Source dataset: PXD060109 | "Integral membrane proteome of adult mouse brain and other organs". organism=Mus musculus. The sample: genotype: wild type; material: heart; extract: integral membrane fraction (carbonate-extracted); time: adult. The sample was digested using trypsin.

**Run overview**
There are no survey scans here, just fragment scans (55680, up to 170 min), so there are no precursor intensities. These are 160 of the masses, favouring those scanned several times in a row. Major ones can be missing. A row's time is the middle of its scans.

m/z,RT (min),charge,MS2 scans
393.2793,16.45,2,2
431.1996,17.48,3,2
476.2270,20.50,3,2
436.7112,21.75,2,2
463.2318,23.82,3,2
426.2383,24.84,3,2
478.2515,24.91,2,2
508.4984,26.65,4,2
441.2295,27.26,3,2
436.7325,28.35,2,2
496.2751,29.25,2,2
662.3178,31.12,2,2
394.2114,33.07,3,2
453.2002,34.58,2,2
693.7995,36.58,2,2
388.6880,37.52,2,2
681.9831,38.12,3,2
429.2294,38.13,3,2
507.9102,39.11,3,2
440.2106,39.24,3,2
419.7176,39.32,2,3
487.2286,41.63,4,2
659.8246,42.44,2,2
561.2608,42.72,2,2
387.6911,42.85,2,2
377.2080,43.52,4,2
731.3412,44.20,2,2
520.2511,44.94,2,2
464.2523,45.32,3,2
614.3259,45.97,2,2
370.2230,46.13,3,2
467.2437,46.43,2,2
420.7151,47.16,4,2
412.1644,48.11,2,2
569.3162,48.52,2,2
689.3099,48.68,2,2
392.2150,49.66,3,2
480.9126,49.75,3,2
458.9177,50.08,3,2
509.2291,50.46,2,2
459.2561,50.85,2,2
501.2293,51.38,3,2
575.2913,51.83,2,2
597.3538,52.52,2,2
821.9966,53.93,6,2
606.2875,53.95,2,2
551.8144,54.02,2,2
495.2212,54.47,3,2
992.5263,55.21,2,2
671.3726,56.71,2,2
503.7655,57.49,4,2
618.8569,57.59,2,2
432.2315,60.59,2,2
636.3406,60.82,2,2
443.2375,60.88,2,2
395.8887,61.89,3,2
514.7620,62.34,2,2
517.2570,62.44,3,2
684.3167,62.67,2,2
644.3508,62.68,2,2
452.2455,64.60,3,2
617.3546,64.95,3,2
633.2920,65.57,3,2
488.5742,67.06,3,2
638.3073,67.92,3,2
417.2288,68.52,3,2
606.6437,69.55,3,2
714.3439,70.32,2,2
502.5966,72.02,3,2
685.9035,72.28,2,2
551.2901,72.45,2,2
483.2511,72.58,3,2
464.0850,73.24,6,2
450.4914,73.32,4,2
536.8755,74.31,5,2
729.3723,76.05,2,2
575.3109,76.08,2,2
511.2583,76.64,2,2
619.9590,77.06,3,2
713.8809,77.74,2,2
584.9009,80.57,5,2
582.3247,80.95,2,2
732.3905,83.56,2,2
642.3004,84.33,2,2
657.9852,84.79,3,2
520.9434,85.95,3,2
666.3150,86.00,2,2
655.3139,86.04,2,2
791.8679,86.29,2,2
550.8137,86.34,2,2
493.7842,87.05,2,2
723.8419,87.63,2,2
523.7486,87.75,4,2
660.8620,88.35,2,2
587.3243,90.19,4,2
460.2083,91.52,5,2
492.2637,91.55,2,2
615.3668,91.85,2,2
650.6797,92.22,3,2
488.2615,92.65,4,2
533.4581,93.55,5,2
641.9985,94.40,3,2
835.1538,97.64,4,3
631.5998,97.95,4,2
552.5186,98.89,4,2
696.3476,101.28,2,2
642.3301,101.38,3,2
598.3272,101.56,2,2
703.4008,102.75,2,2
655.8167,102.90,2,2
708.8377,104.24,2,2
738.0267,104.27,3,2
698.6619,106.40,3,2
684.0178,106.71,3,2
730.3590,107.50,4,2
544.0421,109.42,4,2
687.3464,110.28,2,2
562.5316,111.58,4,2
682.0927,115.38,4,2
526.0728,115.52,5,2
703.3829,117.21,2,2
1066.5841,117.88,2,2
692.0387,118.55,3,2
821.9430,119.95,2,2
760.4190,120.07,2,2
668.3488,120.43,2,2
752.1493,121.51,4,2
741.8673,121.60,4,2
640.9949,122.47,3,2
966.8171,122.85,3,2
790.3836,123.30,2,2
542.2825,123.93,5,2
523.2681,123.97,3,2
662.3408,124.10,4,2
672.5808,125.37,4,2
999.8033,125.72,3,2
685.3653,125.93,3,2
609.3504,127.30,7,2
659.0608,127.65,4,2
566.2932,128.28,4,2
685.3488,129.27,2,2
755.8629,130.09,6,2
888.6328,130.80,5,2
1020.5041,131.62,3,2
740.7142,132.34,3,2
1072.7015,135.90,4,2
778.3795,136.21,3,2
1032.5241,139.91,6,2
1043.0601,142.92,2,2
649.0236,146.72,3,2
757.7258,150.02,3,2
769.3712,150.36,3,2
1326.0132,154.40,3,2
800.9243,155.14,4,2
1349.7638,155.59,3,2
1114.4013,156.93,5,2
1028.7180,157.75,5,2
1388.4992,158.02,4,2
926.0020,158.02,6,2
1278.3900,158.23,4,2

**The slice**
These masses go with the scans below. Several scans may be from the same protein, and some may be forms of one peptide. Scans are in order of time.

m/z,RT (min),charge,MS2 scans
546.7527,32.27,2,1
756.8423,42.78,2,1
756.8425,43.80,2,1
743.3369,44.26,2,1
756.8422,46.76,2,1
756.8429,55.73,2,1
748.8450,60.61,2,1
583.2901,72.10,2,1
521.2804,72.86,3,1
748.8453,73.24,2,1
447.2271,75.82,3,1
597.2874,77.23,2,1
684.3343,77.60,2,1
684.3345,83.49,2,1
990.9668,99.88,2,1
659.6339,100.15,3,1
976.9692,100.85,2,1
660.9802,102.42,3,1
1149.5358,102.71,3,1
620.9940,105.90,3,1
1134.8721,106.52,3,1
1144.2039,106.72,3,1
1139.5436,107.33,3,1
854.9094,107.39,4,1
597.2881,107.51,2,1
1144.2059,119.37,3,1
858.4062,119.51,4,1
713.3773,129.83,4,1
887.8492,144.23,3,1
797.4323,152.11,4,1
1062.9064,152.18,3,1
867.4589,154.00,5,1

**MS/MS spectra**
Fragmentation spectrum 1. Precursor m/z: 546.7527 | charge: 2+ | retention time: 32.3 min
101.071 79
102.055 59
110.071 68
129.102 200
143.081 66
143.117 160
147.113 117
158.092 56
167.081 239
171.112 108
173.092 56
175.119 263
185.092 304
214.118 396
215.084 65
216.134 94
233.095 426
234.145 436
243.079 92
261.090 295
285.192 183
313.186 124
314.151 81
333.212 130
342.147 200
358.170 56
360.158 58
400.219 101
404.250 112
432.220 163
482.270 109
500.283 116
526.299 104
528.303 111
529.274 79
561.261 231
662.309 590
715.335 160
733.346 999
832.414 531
Putative peptide: EMVATEQER
Match probability: 99%
From: Sarcoplasmic/endoplasmic reticulum calcium ATPase 2 (Atp2a2, O55143)
Fragment ions: [(101.071, "immonium Q"), (102.055, "a1+"), (143.117, "int VA-CO"), (158.092, "y1-NH3+"), (171.112, "int VA"), (173.092, "int AT"), (175.119, "y1+"), (233.095, "a2+"), (243.079, "b2-H2O+"), (261.090, "b2+"), (342.147, "b3-H2O+"), (358.170, "y6-H2O++"), (360.158, "b3+"), (432.220, "y3+"), (561.261, "y4+"), (662.309, "y5+"), (715.335, "y6-H2O+"), (733.346, "y6+"), (832.414, "y7+")]

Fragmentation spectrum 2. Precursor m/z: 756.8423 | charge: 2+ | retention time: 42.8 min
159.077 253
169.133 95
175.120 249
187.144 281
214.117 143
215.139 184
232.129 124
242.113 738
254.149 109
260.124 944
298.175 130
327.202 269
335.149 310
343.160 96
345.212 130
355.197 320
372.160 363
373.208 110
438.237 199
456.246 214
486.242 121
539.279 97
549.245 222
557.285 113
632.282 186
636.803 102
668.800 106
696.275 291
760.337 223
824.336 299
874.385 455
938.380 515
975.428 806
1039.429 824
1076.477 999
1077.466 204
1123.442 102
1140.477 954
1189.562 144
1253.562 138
Putative peptide: TGTLTTNQM(+15.99)S(+27.99)VC(+57.02)R
Match probability: 90%
From: Sarcoplasmic/endoplasmic reticulum calcium ATPase 2 (Atp2a2, O55143) (or a close relative)
Fragment ions: [(159.077, "b2+"), (175.120, "y1+"), (187.144, "int TL-CO"), (215.139, "int TL"), (232.129, "a3+"), (242.113, "b3-H2O+"), (260.124, "b3+"), (335.149, "y2+"), (345.212, "a4+"), (355.197, "b4-H2O+"), (373.208, "b4+"), (456.246, "b5-H2O+"), (549.245, "y4+"), (632.282, "y5-CH4SO+"), (668.800, "y11-H2O++"), (696.275, "y5+"), (760.337, "y6-CH4SO+"), (824.336, "y6+"), (874.385, "y7-CH4SO+"), (938.380, "y7+"), (975.428, "y8-CH4SO+"), (1039.429, "y8+"), (1076.477, "y9-CH4SO+"), (1123.442, "y9-NH3+"), (1140.477, "y9+"), (1189.562, "y10-CH4SO+"), (1253.562, "y10+")]

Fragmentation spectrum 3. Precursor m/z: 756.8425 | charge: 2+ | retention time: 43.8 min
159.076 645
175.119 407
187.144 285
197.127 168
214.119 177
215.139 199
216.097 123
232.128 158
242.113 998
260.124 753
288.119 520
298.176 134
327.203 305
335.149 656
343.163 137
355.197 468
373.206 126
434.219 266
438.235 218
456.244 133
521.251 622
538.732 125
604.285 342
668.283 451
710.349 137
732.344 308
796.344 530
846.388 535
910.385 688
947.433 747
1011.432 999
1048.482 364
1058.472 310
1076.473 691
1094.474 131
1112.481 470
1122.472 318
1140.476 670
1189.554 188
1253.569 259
Same precursor as scan 2. A modification may sit on another residue here, which would move the fragments between the two sites. Recurring here: scan 2's b2+, b3+, b4+, y1+, y2+, y9+ and y10+.
Putative peptide: TGTLT(+27.99)TNQM(+15.99)SVC(+57.02)R
Match probability: 85%
Other candidates: something else, probability 15%
From: Sarcoplasmic/endoplasmic reticulum calcium ATPase 2 (Atp2a2, O55143) (or a close relative)
Fragment ions: [(159.076, "b2+"), (175.119, "y1+"), (187.144, "int TL-CO"), (197.127, "int TL-H2O"), (215.139, "int TL"), (216.097, "int TN"), (232.128, "a3+"), (242.113, "b3-H2O+"), (260.124, "b3+"), (335.149, "y2+"), (355.197, "b4-H2O+"), (373.206, "b4+"), (434.219, "y3+"), (521.251, "y4+"), (604.285, "y5-CH4SO+"), (668.283, "y5+"), (732.344, "y6-CH4SO+"), (796.344, "y6+"), (846.388, "y7-CH4SO+"), (910.385, "y7+"), (947.433, "y8-CH4SO+"), (1011.432, "y8+"), (1076.473, "y9-CH4SO+"), (1122.472, "y9-H2O+"), (1140.476, "y9+"), (1189.554, "y10-CH4SO+"), (1253.569, "y10+")]

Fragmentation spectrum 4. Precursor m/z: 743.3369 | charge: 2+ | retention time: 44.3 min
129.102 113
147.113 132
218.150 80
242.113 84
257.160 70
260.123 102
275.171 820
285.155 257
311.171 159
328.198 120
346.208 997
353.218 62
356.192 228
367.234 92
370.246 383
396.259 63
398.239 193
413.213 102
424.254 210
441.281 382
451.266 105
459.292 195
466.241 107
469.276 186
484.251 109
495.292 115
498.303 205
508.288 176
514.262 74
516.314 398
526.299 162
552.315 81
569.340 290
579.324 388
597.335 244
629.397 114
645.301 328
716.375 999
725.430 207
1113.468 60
Putative peptide: TGTLTTN(+0.98)QM(+15.99)SVC(+57.02)R
Match probability: 20%
Other candidates: TGTLTTNQ(+0.98)M(+15.99)SVC(+57.02)R, probability 5%; something else, probability 75%
Localization is not certain.
From: Sarcoplasmic/endoplasmic reticulum calcium ATPase 2 (Atp2a2, O55143) (or a close relative), if the peptide is right
Fragment ions (first sequence): [(242.113, "b3-H2O+"), (260.123, "b3+"), (1113.468, "y9+")]

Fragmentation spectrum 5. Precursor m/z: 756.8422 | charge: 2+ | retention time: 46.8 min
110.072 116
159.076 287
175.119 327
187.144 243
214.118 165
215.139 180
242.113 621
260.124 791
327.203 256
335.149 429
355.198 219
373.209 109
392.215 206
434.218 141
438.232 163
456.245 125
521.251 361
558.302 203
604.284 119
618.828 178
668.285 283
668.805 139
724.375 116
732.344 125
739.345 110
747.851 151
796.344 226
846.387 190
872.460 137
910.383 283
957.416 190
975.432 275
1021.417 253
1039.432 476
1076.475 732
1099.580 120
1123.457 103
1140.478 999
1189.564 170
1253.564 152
The same precursor as scan 2, but 4 min later. A modification may sit on another residue here, which would move the fragments between the two sites. Recurring here: that scan's b2+, b3+, b4+, y1+, y2+, y8+, y9+ and y10+.
Putative peptide: TGTLTT(+27.99)NQM(+15.99)SVC(+57.02)R
Match probability: 90%
From: Sarcoplasmic/endoplasmic reticulum calcium ATPase 2 (Atp2a2, O55143) (or a close relative)
Fragment ions: [(159.076, "b2+"), (175.119, "y1+"), (187.144, "int TL-CO"), (215.139, "int TL"), (242.113, "b3-H2O+"), (260.124, "b3+"), (335.149, "y2+"), (355.198, "b4-H2O+"), (373.209, "b4+"), (434.218, "y3+"), (456.245, "b5-H2O+"), (521.251, "y4+"), (604.284, "y5-CH4SO+"), (668.285, "y5+"), (668.805, "y11-H2O++"), (732.344, "y6-CH4SO+"), (796.344, "y6+"), (846.387, "y7-CH4SO+"), (910.383, "y7+"), (975.432, "y8-CH4SO+"), (1021.417, "y8-H2O+"), (1039.432, "y8+"), (1076.475, "y9-CH4SO+"), (1123.457, "y9-NH3+"), (1140.478, "y9+"), (1189.564, "y10-CH4SO+"), (1253.564, "y10+")]

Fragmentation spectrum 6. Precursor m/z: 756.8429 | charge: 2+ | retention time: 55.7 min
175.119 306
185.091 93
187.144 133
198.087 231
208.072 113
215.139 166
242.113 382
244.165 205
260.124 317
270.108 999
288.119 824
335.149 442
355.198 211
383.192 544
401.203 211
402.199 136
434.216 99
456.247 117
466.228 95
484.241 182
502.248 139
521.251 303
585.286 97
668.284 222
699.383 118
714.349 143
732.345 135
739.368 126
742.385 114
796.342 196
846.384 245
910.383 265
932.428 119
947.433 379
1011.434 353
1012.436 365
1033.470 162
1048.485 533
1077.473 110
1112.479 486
Same precursor as scan 3, but 12 min later. A modification may sit on another residue here, which would move the fragments between the two sites. Shared peaks include that scan's y1+, y2+, y3+, y4+, y5+, y6+, y7+ and y8+.
Putative peptide: (+27.99)-TGTLTTNQM(+15.99)SVC(+57.02)R
Match probability: 80%
Other candidates: something else, probability 20%
From: Sarcoplasmic/endoplasmic reticulum calcium ATPase 2 (Atp2a2, O55143) (or a close relative), if the peptide is right
Fragment ions: [(175.119, "y1+"), (187.144, "int TL-CO"), (215.139, "int TL"), (260.124, "a3+"), (270.108, "b3-H2O+"), (288.119, "b3+"), (335.149, "y2+"), (383.192, "b4-H2O+"), (401.203, "b4+"), (434.216, "y3+"), (484.241, "b5-H2O+"), (502.248, "b5+"), (521.251, "y4+"), (585.286, "b6-H2O+"), (668.284, "y5+"), (732.345, "y6-CH4SO+"), (796.342, "y6+"), (846.384, "y7-CH4SO+"), (910.383, "y7+"), (947.433, "y8-CH4SO+"), (1011.434, "y8+"), (1012.436, "y8+ isotope"), (1048.485, "y9-CH4SO+"), (1112.479, "y9+")]

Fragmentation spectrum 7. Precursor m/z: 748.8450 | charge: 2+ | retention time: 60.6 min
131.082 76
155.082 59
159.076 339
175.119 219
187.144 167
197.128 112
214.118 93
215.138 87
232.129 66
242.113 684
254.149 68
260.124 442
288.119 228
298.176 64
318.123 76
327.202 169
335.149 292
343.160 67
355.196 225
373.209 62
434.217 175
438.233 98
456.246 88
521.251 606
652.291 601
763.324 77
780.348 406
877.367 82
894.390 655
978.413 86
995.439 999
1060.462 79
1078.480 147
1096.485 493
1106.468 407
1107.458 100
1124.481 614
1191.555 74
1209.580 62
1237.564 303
Compared with scan 5, this peptide measures about 15.99 Da lighter. Recurring here: that scan's b2+, b3+, b4+, y1+, y2+, y3+ and y4+. Moved by the same mass: scan 5's y5+ to 652.291, y6+ to 780.348, y7+ to 894.390, y9+ to 1124.481, y10+ to 1237.564.
Putative peptide: TGTLT(+27.99)TNQMSVC(+57.02)R
Match probability: 90%
From: Sarcoplasmic/endoplasmic reticulum calcium ATPase 2 (Atp2a2, O55143) (or a close relative)
Fragment ions: [(131.082, "a2+"), (159.076, "b2+"), (175.119, "y1+"), (187.144, "int TL-CO"), (197.128, "int TL-H2O"), (215.138, "int TL"), (232.129, "a3+"), (242.113, "b3-H2O+"), (260.124, "b3+"), (318.123, "y2-NH3+"), (335.149, "y2+"), (355.196, "b4-H2O+"), (373.209, "b4+"), (434.217, "y3+"), (521.251, "y4+"), (652.291, "y5+"), (763.324, "y6-NH3+"), (780.348, "y6+"), (877.367, "y7-NH3+"), (894.390, "y7+"), (978.413, "y8-NH3+"), (995.439, "y8+"), (1106.468, "y9-H2O+"), (1107.458, "y9-NH3+"), (1124.481, "y9+"), (1237.564, "y10+")]

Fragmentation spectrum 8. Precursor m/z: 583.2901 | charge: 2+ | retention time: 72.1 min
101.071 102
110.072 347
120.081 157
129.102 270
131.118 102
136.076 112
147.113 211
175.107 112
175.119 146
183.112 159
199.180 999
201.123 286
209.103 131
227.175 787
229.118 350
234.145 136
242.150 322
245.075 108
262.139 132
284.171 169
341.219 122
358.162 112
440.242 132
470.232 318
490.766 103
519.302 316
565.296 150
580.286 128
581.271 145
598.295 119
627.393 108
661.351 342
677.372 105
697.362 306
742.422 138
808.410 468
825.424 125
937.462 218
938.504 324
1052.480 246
Putative peptide: LDEFGEQLSK
Match probability: 99%
From: Sarcoplasmic/endoplasmic reticulum calcium ATPase 2 (Atp2a2, O55143) (or a close relative)
Fragment ions: [(101.071, "immonium Q"), (120.081, "immonium F"), (129.102, "y1-H2O+"), (147.113, "y1+"), (201.123, "a2+"), (229.118, "b2+"), (234.145, "y2+"), (358.162, "b3+"), (661.351, "y6+"), (808.410, "y7+"), (937.462, "y8+"), (1052.480, "y9+")]

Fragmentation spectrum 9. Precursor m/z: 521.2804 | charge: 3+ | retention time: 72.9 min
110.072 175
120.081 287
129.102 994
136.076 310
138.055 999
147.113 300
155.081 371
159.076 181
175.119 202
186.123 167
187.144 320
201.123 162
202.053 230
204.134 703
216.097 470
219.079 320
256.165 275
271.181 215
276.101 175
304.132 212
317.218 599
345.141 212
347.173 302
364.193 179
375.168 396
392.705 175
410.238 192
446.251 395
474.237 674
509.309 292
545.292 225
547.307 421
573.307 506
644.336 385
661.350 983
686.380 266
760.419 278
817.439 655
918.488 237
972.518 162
Putative peptide: AM(+15.99)GVVVATGVNTEIGK
Match probability: 99%
From: Sarcoplasmic/endoplasmic reticulum calcium ATPase 2 (Atp2a2, O55143)
Fragment ions: [(129.102, "y1-H2O+"), (147.113, "y1+"), (155.081, "b2-CH4SO+"), (159.076, "int TG"), (186.123, "y2-H2O+"), (204.134, "y2+"), (216.097, "int NT"), (219.079, "b2+"), (256.165, "int GVV"), (276.101, "b3+"), (304.132, "int M(+15.99)GV"), (317.218, "y3+"), (345.141, "int NTE"), (347.173, "a4+"), (375.168, "b4+"), (410.238, "b5-CH4SO+"), (474.237, "b5+"), (509.309, "b6-CH4SO+"), (547.307, "y5+"), (573.307, "b6+"), (644.336, "b7+"), (661.350, "y6+"), (760.419, "y7+"), (817.439, "y8+"), (918.488, "y9+")]

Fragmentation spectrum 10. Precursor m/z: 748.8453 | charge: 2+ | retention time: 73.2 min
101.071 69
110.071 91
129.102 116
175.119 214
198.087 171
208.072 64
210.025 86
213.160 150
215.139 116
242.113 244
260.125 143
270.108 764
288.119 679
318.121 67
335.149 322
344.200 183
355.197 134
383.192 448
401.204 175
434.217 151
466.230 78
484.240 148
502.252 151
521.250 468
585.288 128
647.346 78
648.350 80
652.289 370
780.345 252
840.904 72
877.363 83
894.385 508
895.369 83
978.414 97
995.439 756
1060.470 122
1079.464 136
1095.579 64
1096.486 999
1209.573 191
The same precursor as scan 7, but 13 min later. A modification may sit on another residue here, which would move the fragments between the two sites. The peaks in common include that scan's y1+, y2+, y3+, y4+, y5+, y6+, y7+ and y8+.
Putative peptide: (+27.99)-TGTLTTNQMSVC(+57.02)R
Match probability: 80%
Other candidates: something else, probability 20%
From: Sarcoplasmic/endoplasmic reticulum calcium ATPase 2 (Atp2a2, O55143) (or a close relative), if the peptide is right
Fragment ions: [(101.071, "immonium Q"), (175.119, "y1+"), (215.139, "int TL"), (260.125, "a3+"), (270.108, "b3-H2O+"), (288.119, "b3+"), (318.121, "y2-NH3+"), (335.149, "y2+"), (383.192, "b4-H2O+"), (401.204, "b4+"), (434.217, "y3+"), (484.240, "b5-H2O+"), (502.252, "b5+"), (521.250, "y4+"), (585.288, "b6-H2O+"), (652.289, "y5+"), (780.345, "y6+"), (877.363, "y7-NH3+"), (894.385, "y7+"), (978.414, "y8-NH3+"), (995.439, "y8+"), (1079.464, "y9-NH3+"), (1096.486, "y9+"), (1209.573, "y10+")]

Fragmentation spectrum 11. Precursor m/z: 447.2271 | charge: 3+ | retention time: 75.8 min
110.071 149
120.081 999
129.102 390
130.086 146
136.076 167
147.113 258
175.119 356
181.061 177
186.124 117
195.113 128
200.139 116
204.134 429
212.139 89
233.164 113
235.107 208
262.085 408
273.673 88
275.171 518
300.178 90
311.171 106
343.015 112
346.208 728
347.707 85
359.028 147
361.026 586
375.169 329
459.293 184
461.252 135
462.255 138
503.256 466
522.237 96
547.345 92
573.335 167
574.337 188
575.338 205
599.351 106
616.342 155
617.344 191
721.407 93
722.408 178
Putative peptide: NM(+15.99)LFSGTNIAAGK
Match probability: 99%
From: Sarcoplasmic/endoplasmic reticulum calcium ATPase 2 (Atp2a2, O55143) (or a close relative)
Fragment ions: [(120.081, "immonium F"), (129.102, "y1-H2O+"), (130.086, "y1-NH3+"), (147.113, "y1+"), (186.124, "y2-H2O+"), (204.134, "y2+"), (235.107, "int FS"), (262.085, "b2+"), (275.171, "y3+"), (311.171, "b3-CH4SO+"), (346.208, "y4+"), (375.169, "b3+"), (459.293, "y5+"), (522.237, "b4+"), (573.335, "y6+")]

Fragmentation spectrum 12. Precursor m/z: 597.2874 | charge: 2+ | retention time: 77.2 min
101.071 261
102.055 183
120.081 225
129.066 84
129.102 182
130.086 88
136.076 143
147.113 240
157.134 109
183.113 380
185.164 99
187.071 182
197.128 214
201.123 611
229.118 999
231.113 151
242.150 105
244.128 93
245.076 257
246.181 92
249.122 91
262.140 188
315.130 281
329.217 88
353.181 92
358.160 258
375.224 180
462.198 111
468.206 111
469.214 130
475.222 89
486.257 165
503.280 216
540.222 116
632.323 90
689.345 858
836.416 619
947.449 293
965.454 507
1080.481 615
Compared with scan 8, the neutral mass is about 27.99 Da heavier. Recurring here: that scan's b2+, b3+ and y1+. Moved by the same mass: that scan's y2+ to 262.140, y6+ to 689.345, y7+ to 836.416, y8+ to 965.454, y9+ to 1080.481.
Putative peptide: LDEFGEQLS(+27.99)K
Match probability: 90%
From: Sarcoplasmic/endoplasmic reticulum calcium ATPase 2 (Atp2a2, O55143) (or a close relative)
Fragment ions: [(101.071, "immonium Q"), (102.055, "immonium E"), (120.081, "immonium F"), (129.102, "y1-H2O+"), (130.086, "y1-NH3+"), (147.113, "y1+"), (187.071, "int GE"), (201.123, "a2+"), (229.118, "b2+"), (242.150, "int QL"), (244.128, "y2-H2O+"), (245.076, "int DE"), (262.140, "y2+"), (315.130, "int GEQ"), (358.160, "b3+"), (375.224, "y3+"), (462.198, "int FGEQ"), (486.257, "y4-NH3+"), (503.280, "y4+"), (632.323, "y5+"), (689.345, "y6+"), (836.416, "y7+"), (947.449, "y8-H2O+"), (965.454, "y8+"), (1080.481, "y9+")]

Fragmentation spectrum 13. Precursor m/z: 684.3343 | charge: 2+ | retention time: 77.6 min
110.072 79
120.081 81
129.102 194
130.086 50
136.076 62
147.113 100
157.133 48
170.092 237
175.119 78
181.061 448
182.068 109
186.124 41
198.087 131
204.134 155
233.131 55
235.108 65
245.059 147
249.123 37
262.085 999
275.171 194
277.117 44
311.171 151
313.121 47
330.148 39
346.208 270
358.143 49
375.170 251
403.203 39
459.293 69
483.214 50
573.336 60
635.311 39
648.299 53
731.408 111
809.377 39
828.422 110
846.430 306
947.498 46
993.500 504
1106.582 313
Against scan 11, this peptide measures about 27.99 Da heavier. Shared peaks include that scan's b2+, b3+, y1+, y2+, y3+, y4+, y5+ and y6+.
Putative peptide: NM(+15.99)LFS(+27.99)GTNIAAGK
Match probability: 90%
From: Sarcoplasmic/endoplasmic reticulum calcium ATPase 2 (Atp2a2, O55143) (or a close relative)
Fragment ions: [(120.081, "immonium F"), (129.102, "y1-H2O+"), (130.086, "y1-NH3+"), (147.113, "y1+"), (186.124, "y2-H2O+"), (198.087, "b2-CH4SO+"), (204.134, "y2+"), (245.059, "b2-NH3+"), (262.085, "b2+"), (275.171, "y3+"), (311.171, "b3-CH4SO+"), (346.208, "y4+"), (358.143, "b3-NH3+"), (375.170, "b3+"), (459.293, "y5+"), (573.336, "y6+"), (731.408, "y8+"), (828.422, "y9-H2O+"), (846.430, "y9+"), (993.500, "y10+"), (1106.582, "y11+")]

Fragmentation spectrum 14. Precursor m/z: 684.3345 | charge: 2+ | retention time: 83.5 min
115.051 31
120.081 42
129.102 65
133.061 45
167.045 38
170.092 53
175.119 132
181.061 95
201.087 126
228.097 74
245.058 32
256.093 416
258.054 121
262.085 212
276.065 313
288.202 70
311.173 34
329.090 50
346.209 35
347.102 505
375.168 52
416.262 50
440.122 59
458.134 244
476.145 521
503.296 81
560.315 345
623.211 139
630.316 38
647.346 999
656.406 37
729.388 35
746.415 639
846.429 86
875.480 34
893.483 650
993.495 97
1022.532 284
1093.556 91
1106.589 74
Putative peptide: NM(+15.99)LFS(+27.99)GTNIAAGK
Match probability: 25%
Other candidates: NM(+15.99)LFSGT(+27.99)NIAAGK, probability 15%; something else, probability 60%
Localization is not certain.
From: Sarcoplasmic/endoplasmic reticulum calcium ATPase 2 (Atp2a2, O55143) (or a close relative), if the peptide is right
Fragment ions (first sequence): [(120.081, "immonium F"), (129.102, "y1-H2O+"), (245.058, "b2-NH3+"), (262.085, "b2+"), (311.173, "b3-CH4SO+"), (346.209, "y4+"), (375.168, "b3+"), (846.429, "y9+"), (993.495, "y10+"), (1106.589, "y11+")]

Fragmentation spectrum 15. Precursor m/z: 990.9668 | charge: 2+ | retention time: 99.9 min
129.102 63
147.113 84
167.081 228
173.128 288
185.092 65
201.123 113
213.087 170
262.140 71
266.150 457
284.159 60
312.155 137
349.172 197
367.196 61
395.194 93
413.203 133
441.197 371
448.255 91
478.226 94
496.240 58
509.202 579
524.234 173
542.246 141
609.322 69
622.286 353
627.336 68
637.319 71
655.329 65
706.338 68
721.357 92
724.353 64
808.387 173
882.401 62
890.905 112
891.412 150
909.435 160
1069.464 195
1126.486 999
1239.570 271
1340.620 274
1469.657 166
Putative peptide: SLPS(+27.99)VETLGC(+57.02)TSVIC(+57.02)SDK
Match probability: 85%
Other candidates: something else, probability 15%
From: Sarcoplasmic/endoplasmic reticulum calcium ATPase 2 (Atp2a2, O55143) (or a close relative)
Fragment ions: [(129.102, "y1-H2O+"), (147.113, "y1+"), (173.128, "a2+"), (185.092, "int PS(+27.99)-CO"), (201.123, "b2+"), (213.087, "int PS(+27.99)"), (262.140, "y2+"), (312.155, "int PS(+27.99)V"), (349.172, "y3+"), (395.194, "b4-H2O+"), (413.203, "b4+"), (441.197, "int PS(+27.99)VE"), (509.202, "y4+"), (542.246, "int PS(+27.99)VET"), (622.286, "y5+"), (655.329, "int PS(+27.99)VETL"), (721.357, "y6+"), (724.353, "b7-H2O+"), (808.387, "y7+"), (882.401, "y16-NH3++"), (890.905, "y16++"), (891.412, "y16++ isotope"), (909.435, "y8+"), (1069.464, "y9+"), (1126.486, "y10+"), (1239.570, "y11+"), (1340.620, "y12+"), (1469.657, "y13+")]

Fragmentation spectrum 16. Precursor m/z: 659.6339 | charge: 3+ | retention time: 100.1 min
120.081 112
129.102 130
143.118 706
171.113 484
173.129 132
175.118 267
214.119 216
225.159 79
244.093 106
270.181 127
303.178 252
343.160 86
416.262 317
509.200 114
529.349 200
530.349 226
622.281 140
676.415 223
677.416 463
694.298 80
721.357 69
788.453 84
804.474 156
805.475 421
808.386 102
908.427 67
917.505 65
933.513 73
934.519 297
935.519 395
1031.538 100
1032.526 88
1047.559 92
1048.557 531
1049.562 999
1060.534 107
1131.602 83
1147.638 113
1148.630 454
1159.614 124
Putative peptide: SLPSVETLGC(+57.02)TSVIC(+57.02)SDK, carrying an aluminium ion in place of three protons (+23.958 Da) at an undetermined site
Match probability: 40%
Other candidates: something else, probability 60%
From: Sarcoplasmic/endoplasmic reticulum calcium ATPase 2 (Atp2a2, O55143) (or a close relative), if the peptide is right
Fragment ions: [(129.102, "y1-H2O+"), (173.129, "a2+"), (270.181, "a3+"), (509.200, "y4+"), (622.281, "y5+"), (721.357, "y6+"), (808.386, "y7+"), (908.427, "b9+")]

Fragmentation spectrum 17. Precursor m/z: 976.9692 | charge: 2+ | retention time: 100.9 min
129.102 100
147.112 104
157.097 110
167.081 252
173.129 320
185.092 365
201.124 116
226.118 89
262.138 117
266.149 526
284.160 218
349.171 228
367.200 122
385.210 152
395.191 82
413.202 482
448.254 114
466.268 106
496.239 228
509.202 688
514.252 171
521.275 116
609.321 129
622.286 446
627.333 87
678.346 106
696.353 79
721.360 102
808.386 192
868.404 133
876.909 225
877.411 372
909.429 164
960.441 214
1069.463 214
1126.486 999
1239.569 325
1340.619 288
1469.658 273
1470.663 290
Relative to scan 15, the neutral mass is about 28.00 Da lighter. Shared peaks include that scan's y6+, y7+, y8+, y9+, y10+, y11+, y12+ and y13+. Moved by the same mass, divided by the ion's charge: that scan's b4+ to 385.210, y16++ to 876.909.
Putative peptide: SLPSVETLGC(+57.02)TSVIC(+57.02)SDK
Match probability: 99%
From: Sarcoplasmic/endoplasmic reticulum calcium ATPase 2 (Atp2a2, O55143) (or a close relative)
Fragment ions: [(129.102, "y1-H2O+"), (147.112, "y1+"), (157.097, "int PS-CO"), (167.081, "int PS-H2O"), (173.129, "a2+"), (185.092, "int PS"), (201.124, "b2+"), (262.138, "y2+"), (266.149, "int PSV-H2O"), (284.160, "int PSV"), (349.171, "y3+"), (367.200, "b4-H2O+"), (385.210, "b4+"), (413.202, "int PSVE"), (466.268, "b5-H2O+"), (509.202, "y4+"), (514.252, "int PSVET"), (622.286, "y5+"), (627.333, "int PSVETL"), (696.353, "b7-H2O+"), (721.360, "y6+"), (808.386, "y7+"), (868.404, "y16-NH3++"), (876.909, "y16++"), (877.411, "y16++ isotope"), (909.429, "y8+"), (1069.463, "y9+"), (1126.486, "y10+"), (1239.569, "y11+"), (1340.619, "y12+"), (1469.658, "y13+"), (1470.663, "y13+ isotope")]

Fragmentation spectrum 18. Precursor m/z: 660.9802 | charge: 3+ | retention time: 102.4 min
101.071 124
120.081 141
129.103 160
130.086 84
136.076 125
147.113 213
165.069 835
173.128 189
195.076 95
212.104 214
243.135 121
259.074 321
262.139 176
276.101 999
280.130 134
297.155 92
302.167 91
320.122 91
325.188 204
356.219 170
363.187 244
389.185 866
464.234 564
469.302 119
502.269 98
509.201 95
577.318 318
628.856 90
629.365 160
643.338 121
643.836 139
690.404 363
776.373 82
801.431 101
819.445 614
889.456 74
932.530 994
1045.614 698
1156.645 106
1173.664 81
Putative peptide: (+27.99)-SLPSVETLGC(+57.02)TSVIC(+57.02)SDK
Match probability: 20%
Other candidates: SLPSVETLGC(+57.02)TS(+27.99)VIC(+57.02)SDK, probability 5%; something else, probability 75%
Localization is not certain.
From: Sarcoplasmic/endoplasmic reticulum calcium ATPase 2 (Atp2a2, O55143) (or a close relative), if the peptide is right
Fragment ions (first sequence): [(129.103, "y1-H2O+"), (130.086, "y1-NH3+"), (147.113, "y1+"), (262.139, "y2+"), (509.201, "y4+")]

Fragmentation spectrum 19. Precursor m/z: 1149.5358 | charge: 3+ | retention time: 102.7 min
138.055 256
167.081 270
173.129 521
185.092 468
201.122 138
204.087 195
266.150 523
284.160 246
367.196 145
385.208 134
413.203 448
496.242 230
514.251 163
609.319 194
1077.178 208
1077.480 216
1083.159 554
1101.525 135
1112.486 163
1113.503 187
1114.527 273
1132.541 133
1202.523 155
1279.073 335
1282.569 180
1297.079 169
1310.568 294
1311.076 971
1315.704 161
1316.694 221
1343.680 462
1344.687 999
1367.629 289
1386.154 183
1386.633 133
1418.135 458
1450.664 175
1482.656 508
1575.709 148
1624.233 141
Putative peptide: SLPSVETLGC(+57.02)TSVIC(+57.02)S(+27.99)DKTGTLTTNQM(+15.99)SVC(+57.02)R
Match probability: 10%
Other candidates: SLPSVETLGC(+57.02)TS(+27.99)VIC(+57.02)SDKTGTLTTNQM(+15.99)SVC(+57.02)R, probability 10%; SLPSVETLGC(+57.02)TSVIC(+57.02)SDKT(+27.99)GTLTTNQM(+15.99)SVC(+57.02)R, probability 5%; SLPSVETLGC(+57.02)TSVIC(+57.02)SDKTGT(+27.99)LTTNQM(+15.99)SVC(+57.02)R, probability 5%; something else, probability 70%
Localization is not certain.
From: Sarcoplasmic/endoplasmic reticulum calcium ATPase 2 (Atp2a2, O55143) (or a close relative), if the peptide is right
Fragment ions (first sequence): [(173.129, "a2+"), (201.122, "b2+"), (367.196, "b4-H2O+"), (385.208, "b4+"), (1112.486, "y9+"), (1310.568, "y23++")]

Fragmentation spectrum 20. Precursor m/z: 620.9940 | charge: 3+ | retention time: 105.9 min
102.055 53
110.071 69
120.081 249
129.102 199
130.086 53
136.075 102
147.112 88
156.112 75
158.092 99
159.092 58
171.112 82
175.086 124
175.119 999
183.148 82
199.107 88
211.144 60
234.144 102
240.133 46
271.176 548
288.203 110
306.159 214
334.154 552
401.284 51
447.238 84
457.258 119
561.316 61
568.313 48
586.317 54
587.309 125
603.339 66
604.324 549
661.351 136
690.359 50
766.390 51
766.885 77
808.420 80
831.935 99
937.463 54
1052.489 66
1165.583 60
Compared with scan 8, the neutral mass is about 695.39 Da heavier. Recurring here: scan 8's y1+, y2+, y6+, y7+, y8+ and y9+.
Putative peptide: TPLQQKLDEFGEQLSK
Match probability: 99%
From: Sarcoplasmic/endoplasmic reticulum calcium ATPase 2 (Atp2a2, O55143) (or a close relative)
Fragment ions: [(102.055, "immonium E"), (120.081, "immonium F"), (129.102, "y1-H2O+"), (130.086, "y1-NH3+"), (147.112, "y1+"), (171.112, "a2+"), (199.107, "b2+"), (234.144, "y2+"), (568.313, "b5+"), (586.317, "y5-H2O+"), (587.309, "y5-NH3+"), (604.324, "y5+"), (661.351, "y6+"), (766.390, "y13-H2O++"), (766.885, "y13-NH3++"), (808.420, "y7+"), (831.935, "y14++"), (937.463, "y8+"), (1052.489, "y9+"), (1165.583, "y10+")]

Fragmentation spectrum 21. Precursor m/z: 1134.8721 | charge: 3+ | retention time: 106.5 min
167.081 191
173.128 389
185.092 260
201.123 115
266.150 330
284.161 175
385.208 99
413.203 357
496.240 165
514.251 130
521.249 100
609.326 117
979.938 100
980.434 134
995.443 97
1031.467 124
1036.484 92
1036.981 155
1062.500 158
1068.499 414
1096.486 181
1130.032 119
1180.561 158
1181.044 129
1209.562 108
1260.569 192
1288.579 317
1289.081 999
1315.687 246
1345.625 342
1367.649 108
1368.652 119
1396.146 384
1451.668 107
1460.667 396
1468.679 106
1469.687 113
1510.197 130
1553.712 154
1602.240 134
Putative peptide: SLPSVETLGC(+57.02)TSVIC(+57.02)SDKTGTLTTNQMSVC(+57.02)R
Match probability: 80%
Other candidates: SLPSEVTLGC(+57.02)TSVIC(+57.02)SDKTGTLTTNQMSVC(+57.02)R, probability 10%
Two adjacent residues could be the other way round.
From: Sarcoplasmic/endoplasmic reticulum calcium ATPase 2 (Atp2a2, O55143) (or a close relative), if the peptide is right
Fragment ions (first sequence): [(173.128, "a2+"), (201.123, "b2+"), (266.150, "int PSV-H2O"), (284.161, "int PSV"), (385.208, "b4+"), (413.203, "int PSVE"), (514.251, "int PSVET"), (521.249, "y4+"), (979.938, "y17++"), (980.434, "y17++ isotope"), (995.443, "y8+"), (1036.484, "y18++"), (1036.981, "y18++ isotope"), (1096.486, "y9+"), (1209.562, "y10+"), (1288.579, "y23++"), (1367.649, "y12+"), (1368.652, "y12+ isotope"), (1451.668, "y13-NH3+"), (1468.679, "y13+"), (1469.687, "y13+ isotope")]

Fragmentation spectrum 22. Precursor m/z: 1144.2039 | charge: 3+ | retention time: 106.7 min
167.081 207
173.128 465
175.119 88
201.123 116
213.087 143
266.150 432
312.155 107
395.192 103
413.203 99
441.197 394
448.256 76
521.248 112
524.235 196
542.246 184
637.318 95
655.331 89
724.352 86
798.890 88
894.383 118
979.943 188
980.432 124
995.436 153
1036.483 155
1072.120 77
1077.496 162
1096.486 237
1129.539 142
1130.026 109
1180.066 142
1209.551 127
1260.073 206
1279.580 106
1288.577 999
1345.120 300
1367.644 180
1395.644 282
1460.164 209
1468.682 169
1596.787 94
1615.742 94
Relative to scan 15, this peptide measures about 1449.67 Da heavier. The peaks in common include scan 15's b2+ and b4+. Shifted by that mass, divided by the ion's charge: scan 15's y1+ to 1596.787 (y14+ here), y16++ to 1615.742 (y29++ here).
Putative peptide: SLPS(+27.99)VETLGC(+57.02)TSVIC(+57.02)SDKTGTLTTNQMSVC(+57.02)R
Match probability: 85%
Other candidates: something else, probability 15%
From: Sarcoplasmic/endoplasmic reticulum calcium ATPase 2 (Atp2a2, O55143) (or a close relative)
Fragment ions: [(173.128, "a2+"), (175.119, "y1+"), (201.123, "b2+"), (213.087, "int PS(+27.99)"), (312.155, "int PS(+27.99)V"), (395.192, "b4-H2O+"), (413.203, "b4+"), (441.197, "int PS(+27.99)VE"), (521.248, "y4+"), (542.246, "int PS(+27.99)VET"), (655.331, "int PS(+27.99)VETL"), (724.352, "b7-H2O+"), (798.890, "y14++"), (894.383, "y7+"), (979.943, "y17++"), (995.436, "y8+"), (1036.483, "y18++"), (1077.496, "y19-NH3++"), (1096.486, "y9+"), (1129.539, "y20++"), (1180.066, "y21++"), (1209.551, "y10+"), (1260.073, "y22++"), (1279.580, "y23-H2O++"), (1288.577, "y23++"), (1345.120, "y24++"), (1367.644, "y12+"), (1395.644, "y25++"), (1460.164, "y26++"), (1468.682, "y13+"), (1596.787, "y14+"), (1615.742, "y29++")]

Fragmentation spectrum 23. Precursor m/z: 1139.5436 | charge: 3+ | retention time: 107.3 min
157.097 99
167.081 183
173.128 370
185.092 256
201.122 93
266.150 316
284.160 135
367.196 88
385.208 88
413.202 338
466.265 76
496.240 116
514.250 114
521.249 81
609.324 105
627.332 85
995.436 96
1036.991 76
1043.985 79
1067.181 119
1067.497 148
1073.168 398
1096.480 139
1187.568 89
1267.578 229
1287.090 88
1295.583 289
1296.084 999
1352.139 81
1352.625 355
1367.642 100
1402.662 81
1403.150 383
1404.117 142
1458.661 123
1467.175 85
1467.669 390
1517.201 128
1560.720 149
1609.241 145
Putative peptide: SLPSVETLGC(+71.04)TSVIC(+57.02)SDKTGTLTTNQMSVC(+57.02)R
Match probability: 35%
Other candidates: something else, probability 65%
From: Sarcoplasmic/endoplasmic reticulum calcium ATPase 2 (Atp2a2, O55143) (or a close relative), if the peptide is right
Fragment ions: [(173.128, "a2+"), (201.122, "b2+"), (266.150, "int PSV-H2O"), (284.160, "int PSV"), (367.196, "b4-H2O+"), (385.208, "b4+"), (413.202, "int PSVE"), (466.265, "b5-H2O+"), (514.250, "int PSVET"), (521.249, "y4+"), (627.332, "int PSVETL"), (995.436, "y8+"), (1096.480, "y9+"), (1287.090, "y23-NH3++"), (1295.583, "y23++"), (1352.139, "y24++"), (1367.642, "y12+"), (1402.662, "y25++"), (1458.661, "y26-NH3++"), (1467.175, "y26++")]

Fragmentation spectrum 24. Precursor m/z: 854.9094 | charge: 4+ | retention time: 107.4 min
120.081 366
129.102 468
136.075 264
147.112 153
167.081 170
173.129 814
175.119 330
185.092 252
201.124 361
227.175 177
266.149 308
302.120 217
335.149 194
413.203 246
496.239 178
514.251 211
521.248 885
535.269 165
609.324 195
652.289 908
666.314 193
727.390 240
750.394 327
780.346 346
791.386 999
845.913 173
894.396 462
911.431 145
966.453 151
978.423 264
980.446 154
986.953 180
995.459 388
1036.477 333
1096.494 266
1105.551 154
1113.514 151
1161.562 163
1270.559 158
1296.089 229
Putative peptide: SLPSVETLGC(+57.02)TSVIC(+71.04)SDKTGTLTTNQMSVC(+57.02)R
Match probability: 35%
Other candidates: something else, probability 65%
From: Sarcoplasmic/endoplasmic reticulum calcium ATPase 2 (Atp2a2, O55143) (or a close relative), if the peptide is right
Fragment ions: [(167.081, "int PS-H2O"), (173.129, "a2+"), (175.119, "y1+"), (185.092, "int PS"), (201.124, "b2+"), (335.149, "y2+"), (413.203, "int PSVE"), (514.251, "int PSVET"), (521.248, "y4+"), (652.289, "y5+"), (780.346, "y6+"), (894.396, "y7+"), (966.453, "b18-NH3++"), (978.423, "y8-NH3+"), (986.953, "y17++"), (995.459, "y8+"), (1096.494, "y9+")]

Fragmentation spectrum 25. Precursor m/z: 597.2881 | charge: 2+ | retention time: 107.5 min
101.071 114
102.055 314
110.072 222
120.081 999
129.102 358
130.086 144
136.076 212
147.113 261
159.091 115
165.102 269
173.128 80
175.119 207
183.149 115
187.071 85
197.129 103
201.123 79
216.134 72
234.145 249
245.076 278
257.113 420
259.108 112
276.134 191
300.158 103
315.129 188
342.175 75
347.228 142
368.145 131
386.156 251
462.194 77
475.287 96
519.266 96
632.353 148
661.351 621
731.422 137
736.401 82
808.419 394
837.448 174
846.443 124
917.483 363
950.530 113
Against scan 8, the neutral mass is about 28.00 Da heavier. Shared peaks include scan 8's y1+, y2+, y6+ and y7+. Shifted by that mass: that scan's b2+ to 257.113, b3+ to 386.156.
Putative peptide: (+27.99)-LDEFGEQLSK
Match probability: 85%
Other candidates: something else, probability 15%
From: Sarcoplasmic/endoplasmic reticulum calcium ATPase 2 (Atp2a2, O55143) (or a close relative)
Fragment ions: [(101.071, "immonium Q"), (102.055, "immonium E"), (120.081, "immonium F"), (129.102, "y1-H2O+"), (130.086, "y1-NH3+"), (147.113, "y1+"), (173.128, "int LS-CO"), (187.071, "int GE"), (201.123, "int LS"), (216.134, "y2-H2O+"), (234.145, "y2+"), (245.076, "int DE"), (257.113, "b2+"), (315.129, "int GEQ"), (347.228, "y3+"), (368.145, "b3-H2O+"), (386.156, "b3+"), (462.194, "int FGEQ"), (475.287, "y4+"), (661.351, "y6+"), (808.419, "y7+")]

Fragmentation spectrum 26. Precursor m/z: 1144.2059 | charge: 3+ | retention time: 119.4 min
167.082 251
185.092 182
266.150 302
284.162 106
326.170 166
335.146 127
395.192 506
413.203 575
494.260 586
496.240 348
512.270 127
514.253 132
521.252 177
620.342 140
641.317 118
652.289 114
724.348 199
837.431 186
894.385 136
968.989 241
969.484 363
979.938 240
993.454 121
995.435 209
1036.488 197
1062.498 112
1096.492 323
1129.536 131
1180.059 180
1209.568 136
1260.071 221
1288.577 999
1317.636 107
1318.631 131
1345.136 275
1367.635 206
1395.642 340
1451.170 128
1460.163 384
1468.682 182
The same precursor as scan 22, but 13 min later. A modification may sit on another residue here, which would move the fragments between the two sites. Shared peaks include scan 22's y17++, y18++, y20++, y21++, y22++, y23++, y25++ and y26++.
Putative peptide: (+27.99)-SLPSVETLGC(+57.02)TSVIC(+57.02)SDKTGTLTTNQMSVC(+57.02)R
Match probability: 85%
Other candidates: something else, probability 15%
From: Sarcoplasmic/endoplasmic reticulum calcium ATPase 2 (Atp2a2, O55143) (or a close relative)
Fragment ions: [(167.082, "int PS-H2O"), (185.092, "int PS"), (266.150, "int PSV-H2O"), (284.162, "int PSV"), (326.170, "b3+"), (335.146, "y2+"), (395.192, "b4-H2O+"), (413.203, "b4+"), (494.260, "b5-H2O+"), (512.270, "b5+"), (514.253, "int PSVET"), (521.252, "y4+"), (641.317, "b6+"), (652.289, "y5+"), (724.348, "b7-H2O+"), (837.431, "b8-H2O+"), (894.385, "y7+"), (979.938, "y17++"), (995.435, "y8+"), (1036.488, "y18++"), (1096.492, "y9+"), (1129.536, "y20++"), (1180.059, "y21++"), (1209.568, "y10+"), (1260.071, "y22++"), (1288.577, "y23++"), (1367.635, "y12+"), (1395.642, "y25++"), (1451.170, "y26-H2O++"), (1460.163, "y26++"), (1468.682, "y13+")]

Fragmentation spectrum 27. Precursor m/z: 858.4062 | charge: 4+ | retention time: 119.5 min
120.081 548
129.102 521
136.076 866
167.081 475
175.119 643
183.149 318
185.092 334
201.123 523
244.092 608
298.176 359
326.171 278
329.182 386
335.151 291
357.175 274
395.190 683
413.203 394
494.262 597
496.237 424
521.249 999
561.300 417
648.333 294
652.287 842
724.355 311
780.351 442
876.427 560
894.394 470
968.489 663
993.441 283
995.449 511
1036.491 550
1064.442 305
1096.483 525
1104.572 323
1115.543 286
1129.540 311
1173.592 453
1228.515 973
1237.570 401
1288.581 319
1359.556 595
Putative peptide: (+27.99)-SLPSVETLGC(+57.02)TSVIC(+57.02)SDKTGTLTTNQMSVC(+57.02)R
Match probability: 25%
Other candidates: SLPS(+27.99)VETLGC(+57.02)TSVIC(+57.02)SDKTGTLTTNQMSVC(+57.02)R, probability 10%; something else, probability 65%
Localization is not certain.
From: Sarcoplasmic/endoplasmic reticulum calcium ATPase 2 (Atp2a2, O55143) (or a close relative), if the peptide is right
Fragment ions (first sequence): [(167.081, "int PS-H2O"), (175.119, "y1+"), (185.092, "int PS"), (201.123, "a2+"), (298.176, "a3+"), (326.171, "b3+"), (335.151, "y2+"), (395.190, "b4-H2O+"), (413.203, "b4+"), (494.262, "b5-H2O+"), (521.249, "y4+"), (652.287, "y5+"), (724.355, "y19+++"), (780.351, "y6+"), (894.394, "y7+"), (995.449, "y8+"), (1036.491, "y18++"), (1096.483, "y9+"), (1129.540, "y20++"), (1288.581, "y23++")]

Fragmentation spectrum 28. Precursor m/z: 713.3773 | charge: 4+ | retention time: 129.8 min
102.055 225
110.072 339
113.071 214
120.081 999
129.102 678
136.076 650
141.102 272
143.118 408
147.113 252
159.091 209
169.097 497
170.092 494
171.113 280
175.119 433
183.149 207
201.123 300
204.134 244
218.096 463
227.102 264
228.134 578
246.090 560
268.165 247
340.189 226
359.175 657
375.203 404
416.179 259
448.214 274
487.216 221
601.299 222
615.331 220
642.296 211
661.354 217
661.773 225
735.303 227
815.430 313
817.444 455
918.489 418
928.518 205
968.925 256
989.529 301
Compared with scan 9, the neutral mass is about 1288.66 Da heavier. Shared peaks include that scan's y1+, y2+, y6+, y8+ and y9+.
Putative peptide: NMLFSGTNIAAGKAMGVVVATGVNTEIGK
Match probability: 90%
From: Sarcoplasmic/endoplasmic reticulum calcium ATPase 2 (Atp2a2, O55143)
Fragment ions: [(102.055, "immonium E"), (120.081, "immonium F"), (129.102, "y1-H2O+"), (147.113, "y1+"), (204.134, "y2+"), (218.096, "a2+"), (246.090, "b2+"), (359.175, "b3+"), (661.354, "y6+"), (817.444, "y8+"), (918.489, "y9+"), (989.529, "y10+")]

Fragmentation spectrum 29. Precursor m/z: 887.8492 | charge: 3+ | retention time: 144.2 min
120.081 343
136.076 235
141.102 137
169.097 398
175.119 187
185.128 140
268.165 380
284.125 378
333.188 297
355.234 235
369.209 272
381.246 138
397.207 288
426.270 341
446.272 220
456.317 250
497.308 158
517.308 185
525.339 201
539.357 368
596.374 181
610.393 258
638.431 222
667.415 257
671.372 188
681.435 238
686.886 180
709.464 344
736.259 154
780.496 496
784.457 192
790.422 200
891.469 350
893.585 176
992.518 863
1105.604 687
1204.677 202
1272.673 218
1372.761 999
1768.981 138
Putative peptide: IAVALAVAAIPEGLPAVITTC(+57.02)LALGTR
Match probability: 98%
From: Sarcoplasmic/endoplasmic reticulum calcium ATPase 2 (Atp2a2, O55143) (or a close relative)
Fragment ions: [(141.102, "int PA-CO"), (169.097, "int PA"), (175.119, "y1+"), (185.128, "b2+"), (268.165, "int GLP"), (284.125, "int PEG"), (333.188, "y3+"), (355.234, "b4+"), (397.207, "int IPEG"), (446.272, "y4+"), (517.308, "y5+"), (539.357, "b6+"), (638.431, "b7+"), (686.886, "y13++"), (709.464, "b8+"), (780.496, "b9+"), (790.422, "y7+"), (891.469, "y8+"), (893.585, "b10+"), (992.518, "y9+"), (1105.604, "y10+"), (1204.677, "y11+"), (1372.761, "y13+"), (1768.981, "y17+")]

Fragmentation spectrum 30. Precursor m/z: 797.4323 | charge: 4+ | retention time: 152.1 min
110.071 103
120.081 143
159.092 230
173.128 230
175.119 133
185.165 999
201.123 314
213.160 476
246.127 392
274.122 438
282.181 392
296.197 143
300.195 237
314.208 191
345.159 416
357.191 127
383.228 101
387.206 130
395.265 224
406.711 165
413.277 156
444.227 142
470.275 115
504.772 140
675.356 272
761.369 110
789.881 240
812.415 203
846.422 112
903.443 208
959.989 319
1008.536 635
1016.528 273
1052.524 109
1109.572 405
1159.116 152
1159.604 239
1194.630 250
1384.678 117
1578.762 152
Putative peptide: VISLIC(+57.02)IAVWIINIGHFNDPVHGGSWIR
Match probability: 99%
From: Sarcoplasmic/endoplasmic reticulum calcium ATPase 2 (Atp2a2, O55143)
Fragment ions: [(110.071, "immonium H"), (120.081, "immonium F"), (159.092, "immonium W"), (173.128, "int IS-CO"), (175.119, "y1+"), (185.165, "a2+"), (201.123, "int IS"), (213.160, "b2+"), (246.127, "int IC(+57.02)-CO"), (274.122, "int IC(+57.02)"), (282.181, "b3-H2O+"), (296.197, "int ISL-H2O"), (300.195, "b3+"), (314.208, "int ISL"), (345.159, "int C(+57.02)IA"), (357.191, "int AVW"), (387.206, "int LIC(+57.02)"), (395.265, "b4-H2O+"), (406.711, "y7++"), (413.277, "b4+"), (444.227, "int C(+57.02)IAV"), (470.275, "int IAVW"), (504.772, "y9++"), (675.356, "y6+"), (761.369, "y13++"), (789.881, "y14++"), (812.415, "y7+"), (846.422, "y15++"), (903.443, "y16++"), (959.989, "y17++"), (1008.536, "y9+"), (1016.528, "y18++"), (1109.572, "y19++"), (1194.630, "y21++"), (1384.678, "y12+"), (1578.762, "y14+")]

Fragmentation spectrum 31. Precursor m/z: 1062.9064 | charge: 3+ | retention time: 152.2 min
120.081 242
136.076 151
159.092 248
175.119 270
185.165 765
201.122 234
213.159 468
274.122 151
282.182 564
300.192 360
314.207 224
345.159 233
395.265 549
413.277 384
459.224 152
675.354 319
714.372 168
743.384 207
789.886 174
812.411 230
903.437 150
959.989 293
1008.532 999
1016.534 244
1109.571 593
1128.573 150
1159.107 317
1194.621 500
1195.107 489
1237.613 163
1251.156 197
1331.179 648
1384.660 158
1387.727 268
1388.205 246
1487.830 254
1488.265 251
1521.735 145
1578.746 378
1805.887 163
Same neutral mass as scan 30, at another charge and at about the same time. Recurring here: scan 30's y12+, y14+, y14++, y16++, y17++, y18++, y19++ and y21++.
Putative peptide: VISLIC(+57.02)IAVWIINIGHFNDPVHGGSWIR
Match probability: 99%
From: Sarcoplasmic/endoplasmic reticulum calcium ATPase 2 (Atp2a2, O55143)
Fragment ions: [(120.081, "immonium F"), (159.092, "immonium W"), (175.119, "y1+"), (185.165, "a2+"), (201.122, "int IS"), (213.159, "b2+"), (274.122, "int IC(+57.02)"), (282.182, "b3-H2O+"), (300.192, "b3+"), (314.207, "int ISL"), (345.159, "int C(+57.02)IA"), (395.265, "b4-H2O+"), (413.277, "b4+"), (675.354, "y6+"), (789.886, "y14++"), (812.411, "y7+"), (903.437, "y16++"), (959.989, "y17++"), (1008.532, "y9+"), (1016.534, "y18++"), (1109.571, "y19++"), (1159.107, "y20++"), (1194.621, "y21++"), (1237.613, "y11+"), (1251.156, "y22++"), (1331.179, "y23++"), (1384.660, "y12+"), (1387.727, "y24++"), (1521.735, "y13+"), (1578.746, "y14+"), (1805.887, "y16+")]

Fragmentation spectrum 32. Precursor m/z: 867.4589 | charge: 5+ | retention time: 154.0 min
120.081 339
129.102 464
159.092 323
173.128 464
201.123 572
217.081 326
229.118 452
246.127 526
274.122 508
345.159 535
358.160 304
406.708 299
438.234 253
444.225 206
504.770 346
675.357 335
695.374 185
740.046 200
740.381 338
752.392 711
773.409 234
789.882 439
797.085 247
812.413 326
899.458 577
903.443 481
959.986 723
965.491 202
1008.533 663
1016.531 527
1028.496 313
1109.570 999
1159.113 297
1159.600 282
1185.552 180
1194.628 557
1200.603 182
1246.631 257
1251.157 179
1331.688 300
Relative to scan 30, the neutral mass is about 1146.56 Da heavier. The peaks in common include that scan's y9+, y9++, y14++, y16++, y17++, y18++, y19++ and y21++.
Putative peptide: LDEFGEQLSKVISLIC(+57.02)IAVWIINIGHFNDPVHGGSWIR
Match probability: 90%
From: Sarcoplasmic/endoplasmic reticulum calcium ATPase 2 (Atp2a2, O55143)
Fragment ions: [(120.081, "immonium F"), (159.092, "immonium W"), (201.123, "a2+"), (229.118, "b2+"), (246.127, "int IC(+57.02)-CO"), (274.122, "int IC(+57.02)"), (345.159, "int C(+57.02)IA"), (358.160, "b3+"), (406.708, "y7++"), (444.225, "int C(+57.02)IAV"), (504.770, "y9++"), (675.357, "y6+"), (740.046, "y19+++"), (740.381, "y19+++ isotope"), (789.882, "y14++"), (812.413, "y7+"), (903.443, "y16++"), (959.986, "y17++"), (1008.533, "y9+"), (1016.531, "y18++"), (1109.570, "y19++"), (1159.113, "y20++"), (1194.628, "y21++"), (1246.631, "b11+"), (1251.157, "y22++")]

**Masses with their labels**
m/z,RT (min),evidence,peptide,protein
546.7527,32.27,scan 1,EMVATEQER,Atp2a2
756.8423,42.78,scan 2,TGTLTTNQM(+15.99)S(+27.99)VC(+57.02)R,Atp2a2 (or a close relative)
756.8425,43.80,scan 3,TGTLT(+27.99)TNQM(+15.99)SVC(+57.02)R,Atp2a2 (or a close relative)
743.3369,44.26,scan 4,TGTLTTN(+0.98)QM(+15.99)SVC(+57.02)R (only a guess),"Atp2a2 (or a close relative), if the peptide is right"
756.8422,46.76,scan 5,TGTLTT(+27.99)NQM(+15.99)SVC(+57.02)R,Atp2a2 (or a close relative)
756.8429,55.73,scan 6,(+27.99)-TGTLTTNQM(+15.99)SVC(+57.02)R (uncertain),"Atp2a2 (or a close relative), if the peptide is right"
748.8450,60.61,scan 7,TGTLT(+27.99)TNQMSVC(+57.02)R,Atp2a2 (or a close relative)
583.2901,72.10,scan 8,LDEFGEQLSK,Atp2a2 (or a close relative)
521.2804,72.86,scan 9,AM(+15.99)GVVVATGVNTEIGK,Atp2a2
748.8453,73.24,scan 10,(+27.99)-TGTLTTNQMSVC(+57.02)R (uncertain),"Atp2a2 (or a close relative), if the peptide is right"
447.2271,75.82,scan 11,NM(+15.99)LFSGTNIAAGK,Atp2a2 (or a close relative)
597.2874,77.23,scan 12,LDEFGEQLS(+27.99)K,Atp2a2 (or a close relative)
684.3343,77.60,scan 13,NM(+15.99)LFS(+27.99)GTNIAAGK,Atp2a2 (or a close relative)
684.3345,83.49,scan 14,NM(+15.99)LFS(+27.99)GTNIAAGK (only a guess),"Atp2a2 (or a close relative), if the peptide is right"
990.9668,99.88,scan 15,SLPS(+27.99)VETLGC(+57.02)TSVIC(+57.02)SDK,Atp2a2 (or a close relative)
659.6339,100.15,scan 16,SLPSVETLGC(+57.02)TSVIC(+57.02)SDK with an aluminium ion in place of three protons (+23.958 Da); the site is not settled (only a guess),"Atp2a2 (or a close relative), if the peptide is right"
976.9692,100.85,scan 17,SLPSVETLGC(+57.02)TSVIC(+57.02)SDK,Atp2a2 (or a close relative)
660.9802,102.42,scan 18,(+27.99)-SLPSVETLGC(+57.02)TSVIC(+57.02)SDK (only a guess),"Atp2a2 (or a close relative), if the peptide is right"
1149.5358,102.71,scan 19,SLPSVETLGC(+57.02)TSVIC(+57.02)S(+27.99)DKTGTLTTNQM(+15.99)SVC(+57.02)R (only a guess),"Atp2a2 (or a close relative), if the peptide is right"
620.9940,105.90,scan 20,TPLQQKLDEFGEQLSK,Atp2a2 (or a close relative)
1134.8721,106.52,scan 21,SLPSVETLGC(+57.02)TSVIC(+57.02)SDKTGTLTTNQMSVC(+57.02)R (uncertain),"Atp2a2 (or a close relative), if the peptide is right"
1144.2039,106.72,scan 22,SLPS(+27.99)VETLGC(+57.02)TSVIC(+57.02)SDKTGTLTTNQMSVC(+57.02)R,Atp2a2 (or a close relative)
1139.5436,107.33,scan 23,SLPSVETLGC(+71.04)TSVIC(+57.02)SDKTGTLTTNQMSVC(+57.02)R (only a guess),"Atp2a2 (or a close relative), if the peptide is right"
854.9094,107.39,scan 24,SLPSVETLGC(+57.02)TSVIC(+71.04)SDKTGTLTTNQMSVC(+57.02)R (only a guess),"Atp2a2 (or a close relative), if the peptide is right"
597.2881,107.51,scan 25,(+27.99)-LDEFGEQLSK,Atp2a2 (or a close relative)
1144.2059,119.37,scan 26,(+27.99)-SLPSVETLGC(+57.02)TSVIC(+57.02)SDKTGTLTTNQMSVC(+57.02)R,Atp2a2 (or a close relative)
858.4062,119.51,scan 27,(+27.99)-SLPSVETLGC(+57.02)TSVIC(+57.02)SDKTGTLTTNQMSVC(+57.02)R (only a guess),"Atp2a2 (or a close relative), if the peptide is right"
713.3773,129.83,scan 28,NMLFSGTNIAAGKAMGVVVATGVNTEIGK,Atp2a2
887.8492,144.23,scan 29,IAVALAVAAIPEGLPAVITTC(+57.02)LALGTR,Atp2a2 (or a close relative)
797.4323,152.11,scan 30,VISLIC(+57.02)IAVWIINIGHFNDPVHGGSWIR,Atp2a2
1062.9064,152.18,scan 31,VISLIC(+57.02)IAVWIINIGHFNDPVHGGSWIR,Atp2a2
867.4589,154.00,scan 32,LDEFGEQLSKVISLIC(+57.02)IAVWIINIGHFNDPVHGGSWIR,Atp2a2

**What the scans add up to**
- Scans 1, 2, 3, 5, 7, 8, 9, 11, 12, 13, 15, 17, 20, 22, 25, 26, 28, 29, 30, 31 and 32: 12 peptides of Sarcoplasmic/endoplasmic reticulum calcium ATPase 2 (Atp2a2, O55143). These scans cover residues 206-234, 238-290, 298-324 and 335-365 of its 1044 residues. 7 of the peptides could also come from a close relative. Scans 4, 6, 10, 14, 16, 18, 19, 21, 23, 24 and 27 may belong here too.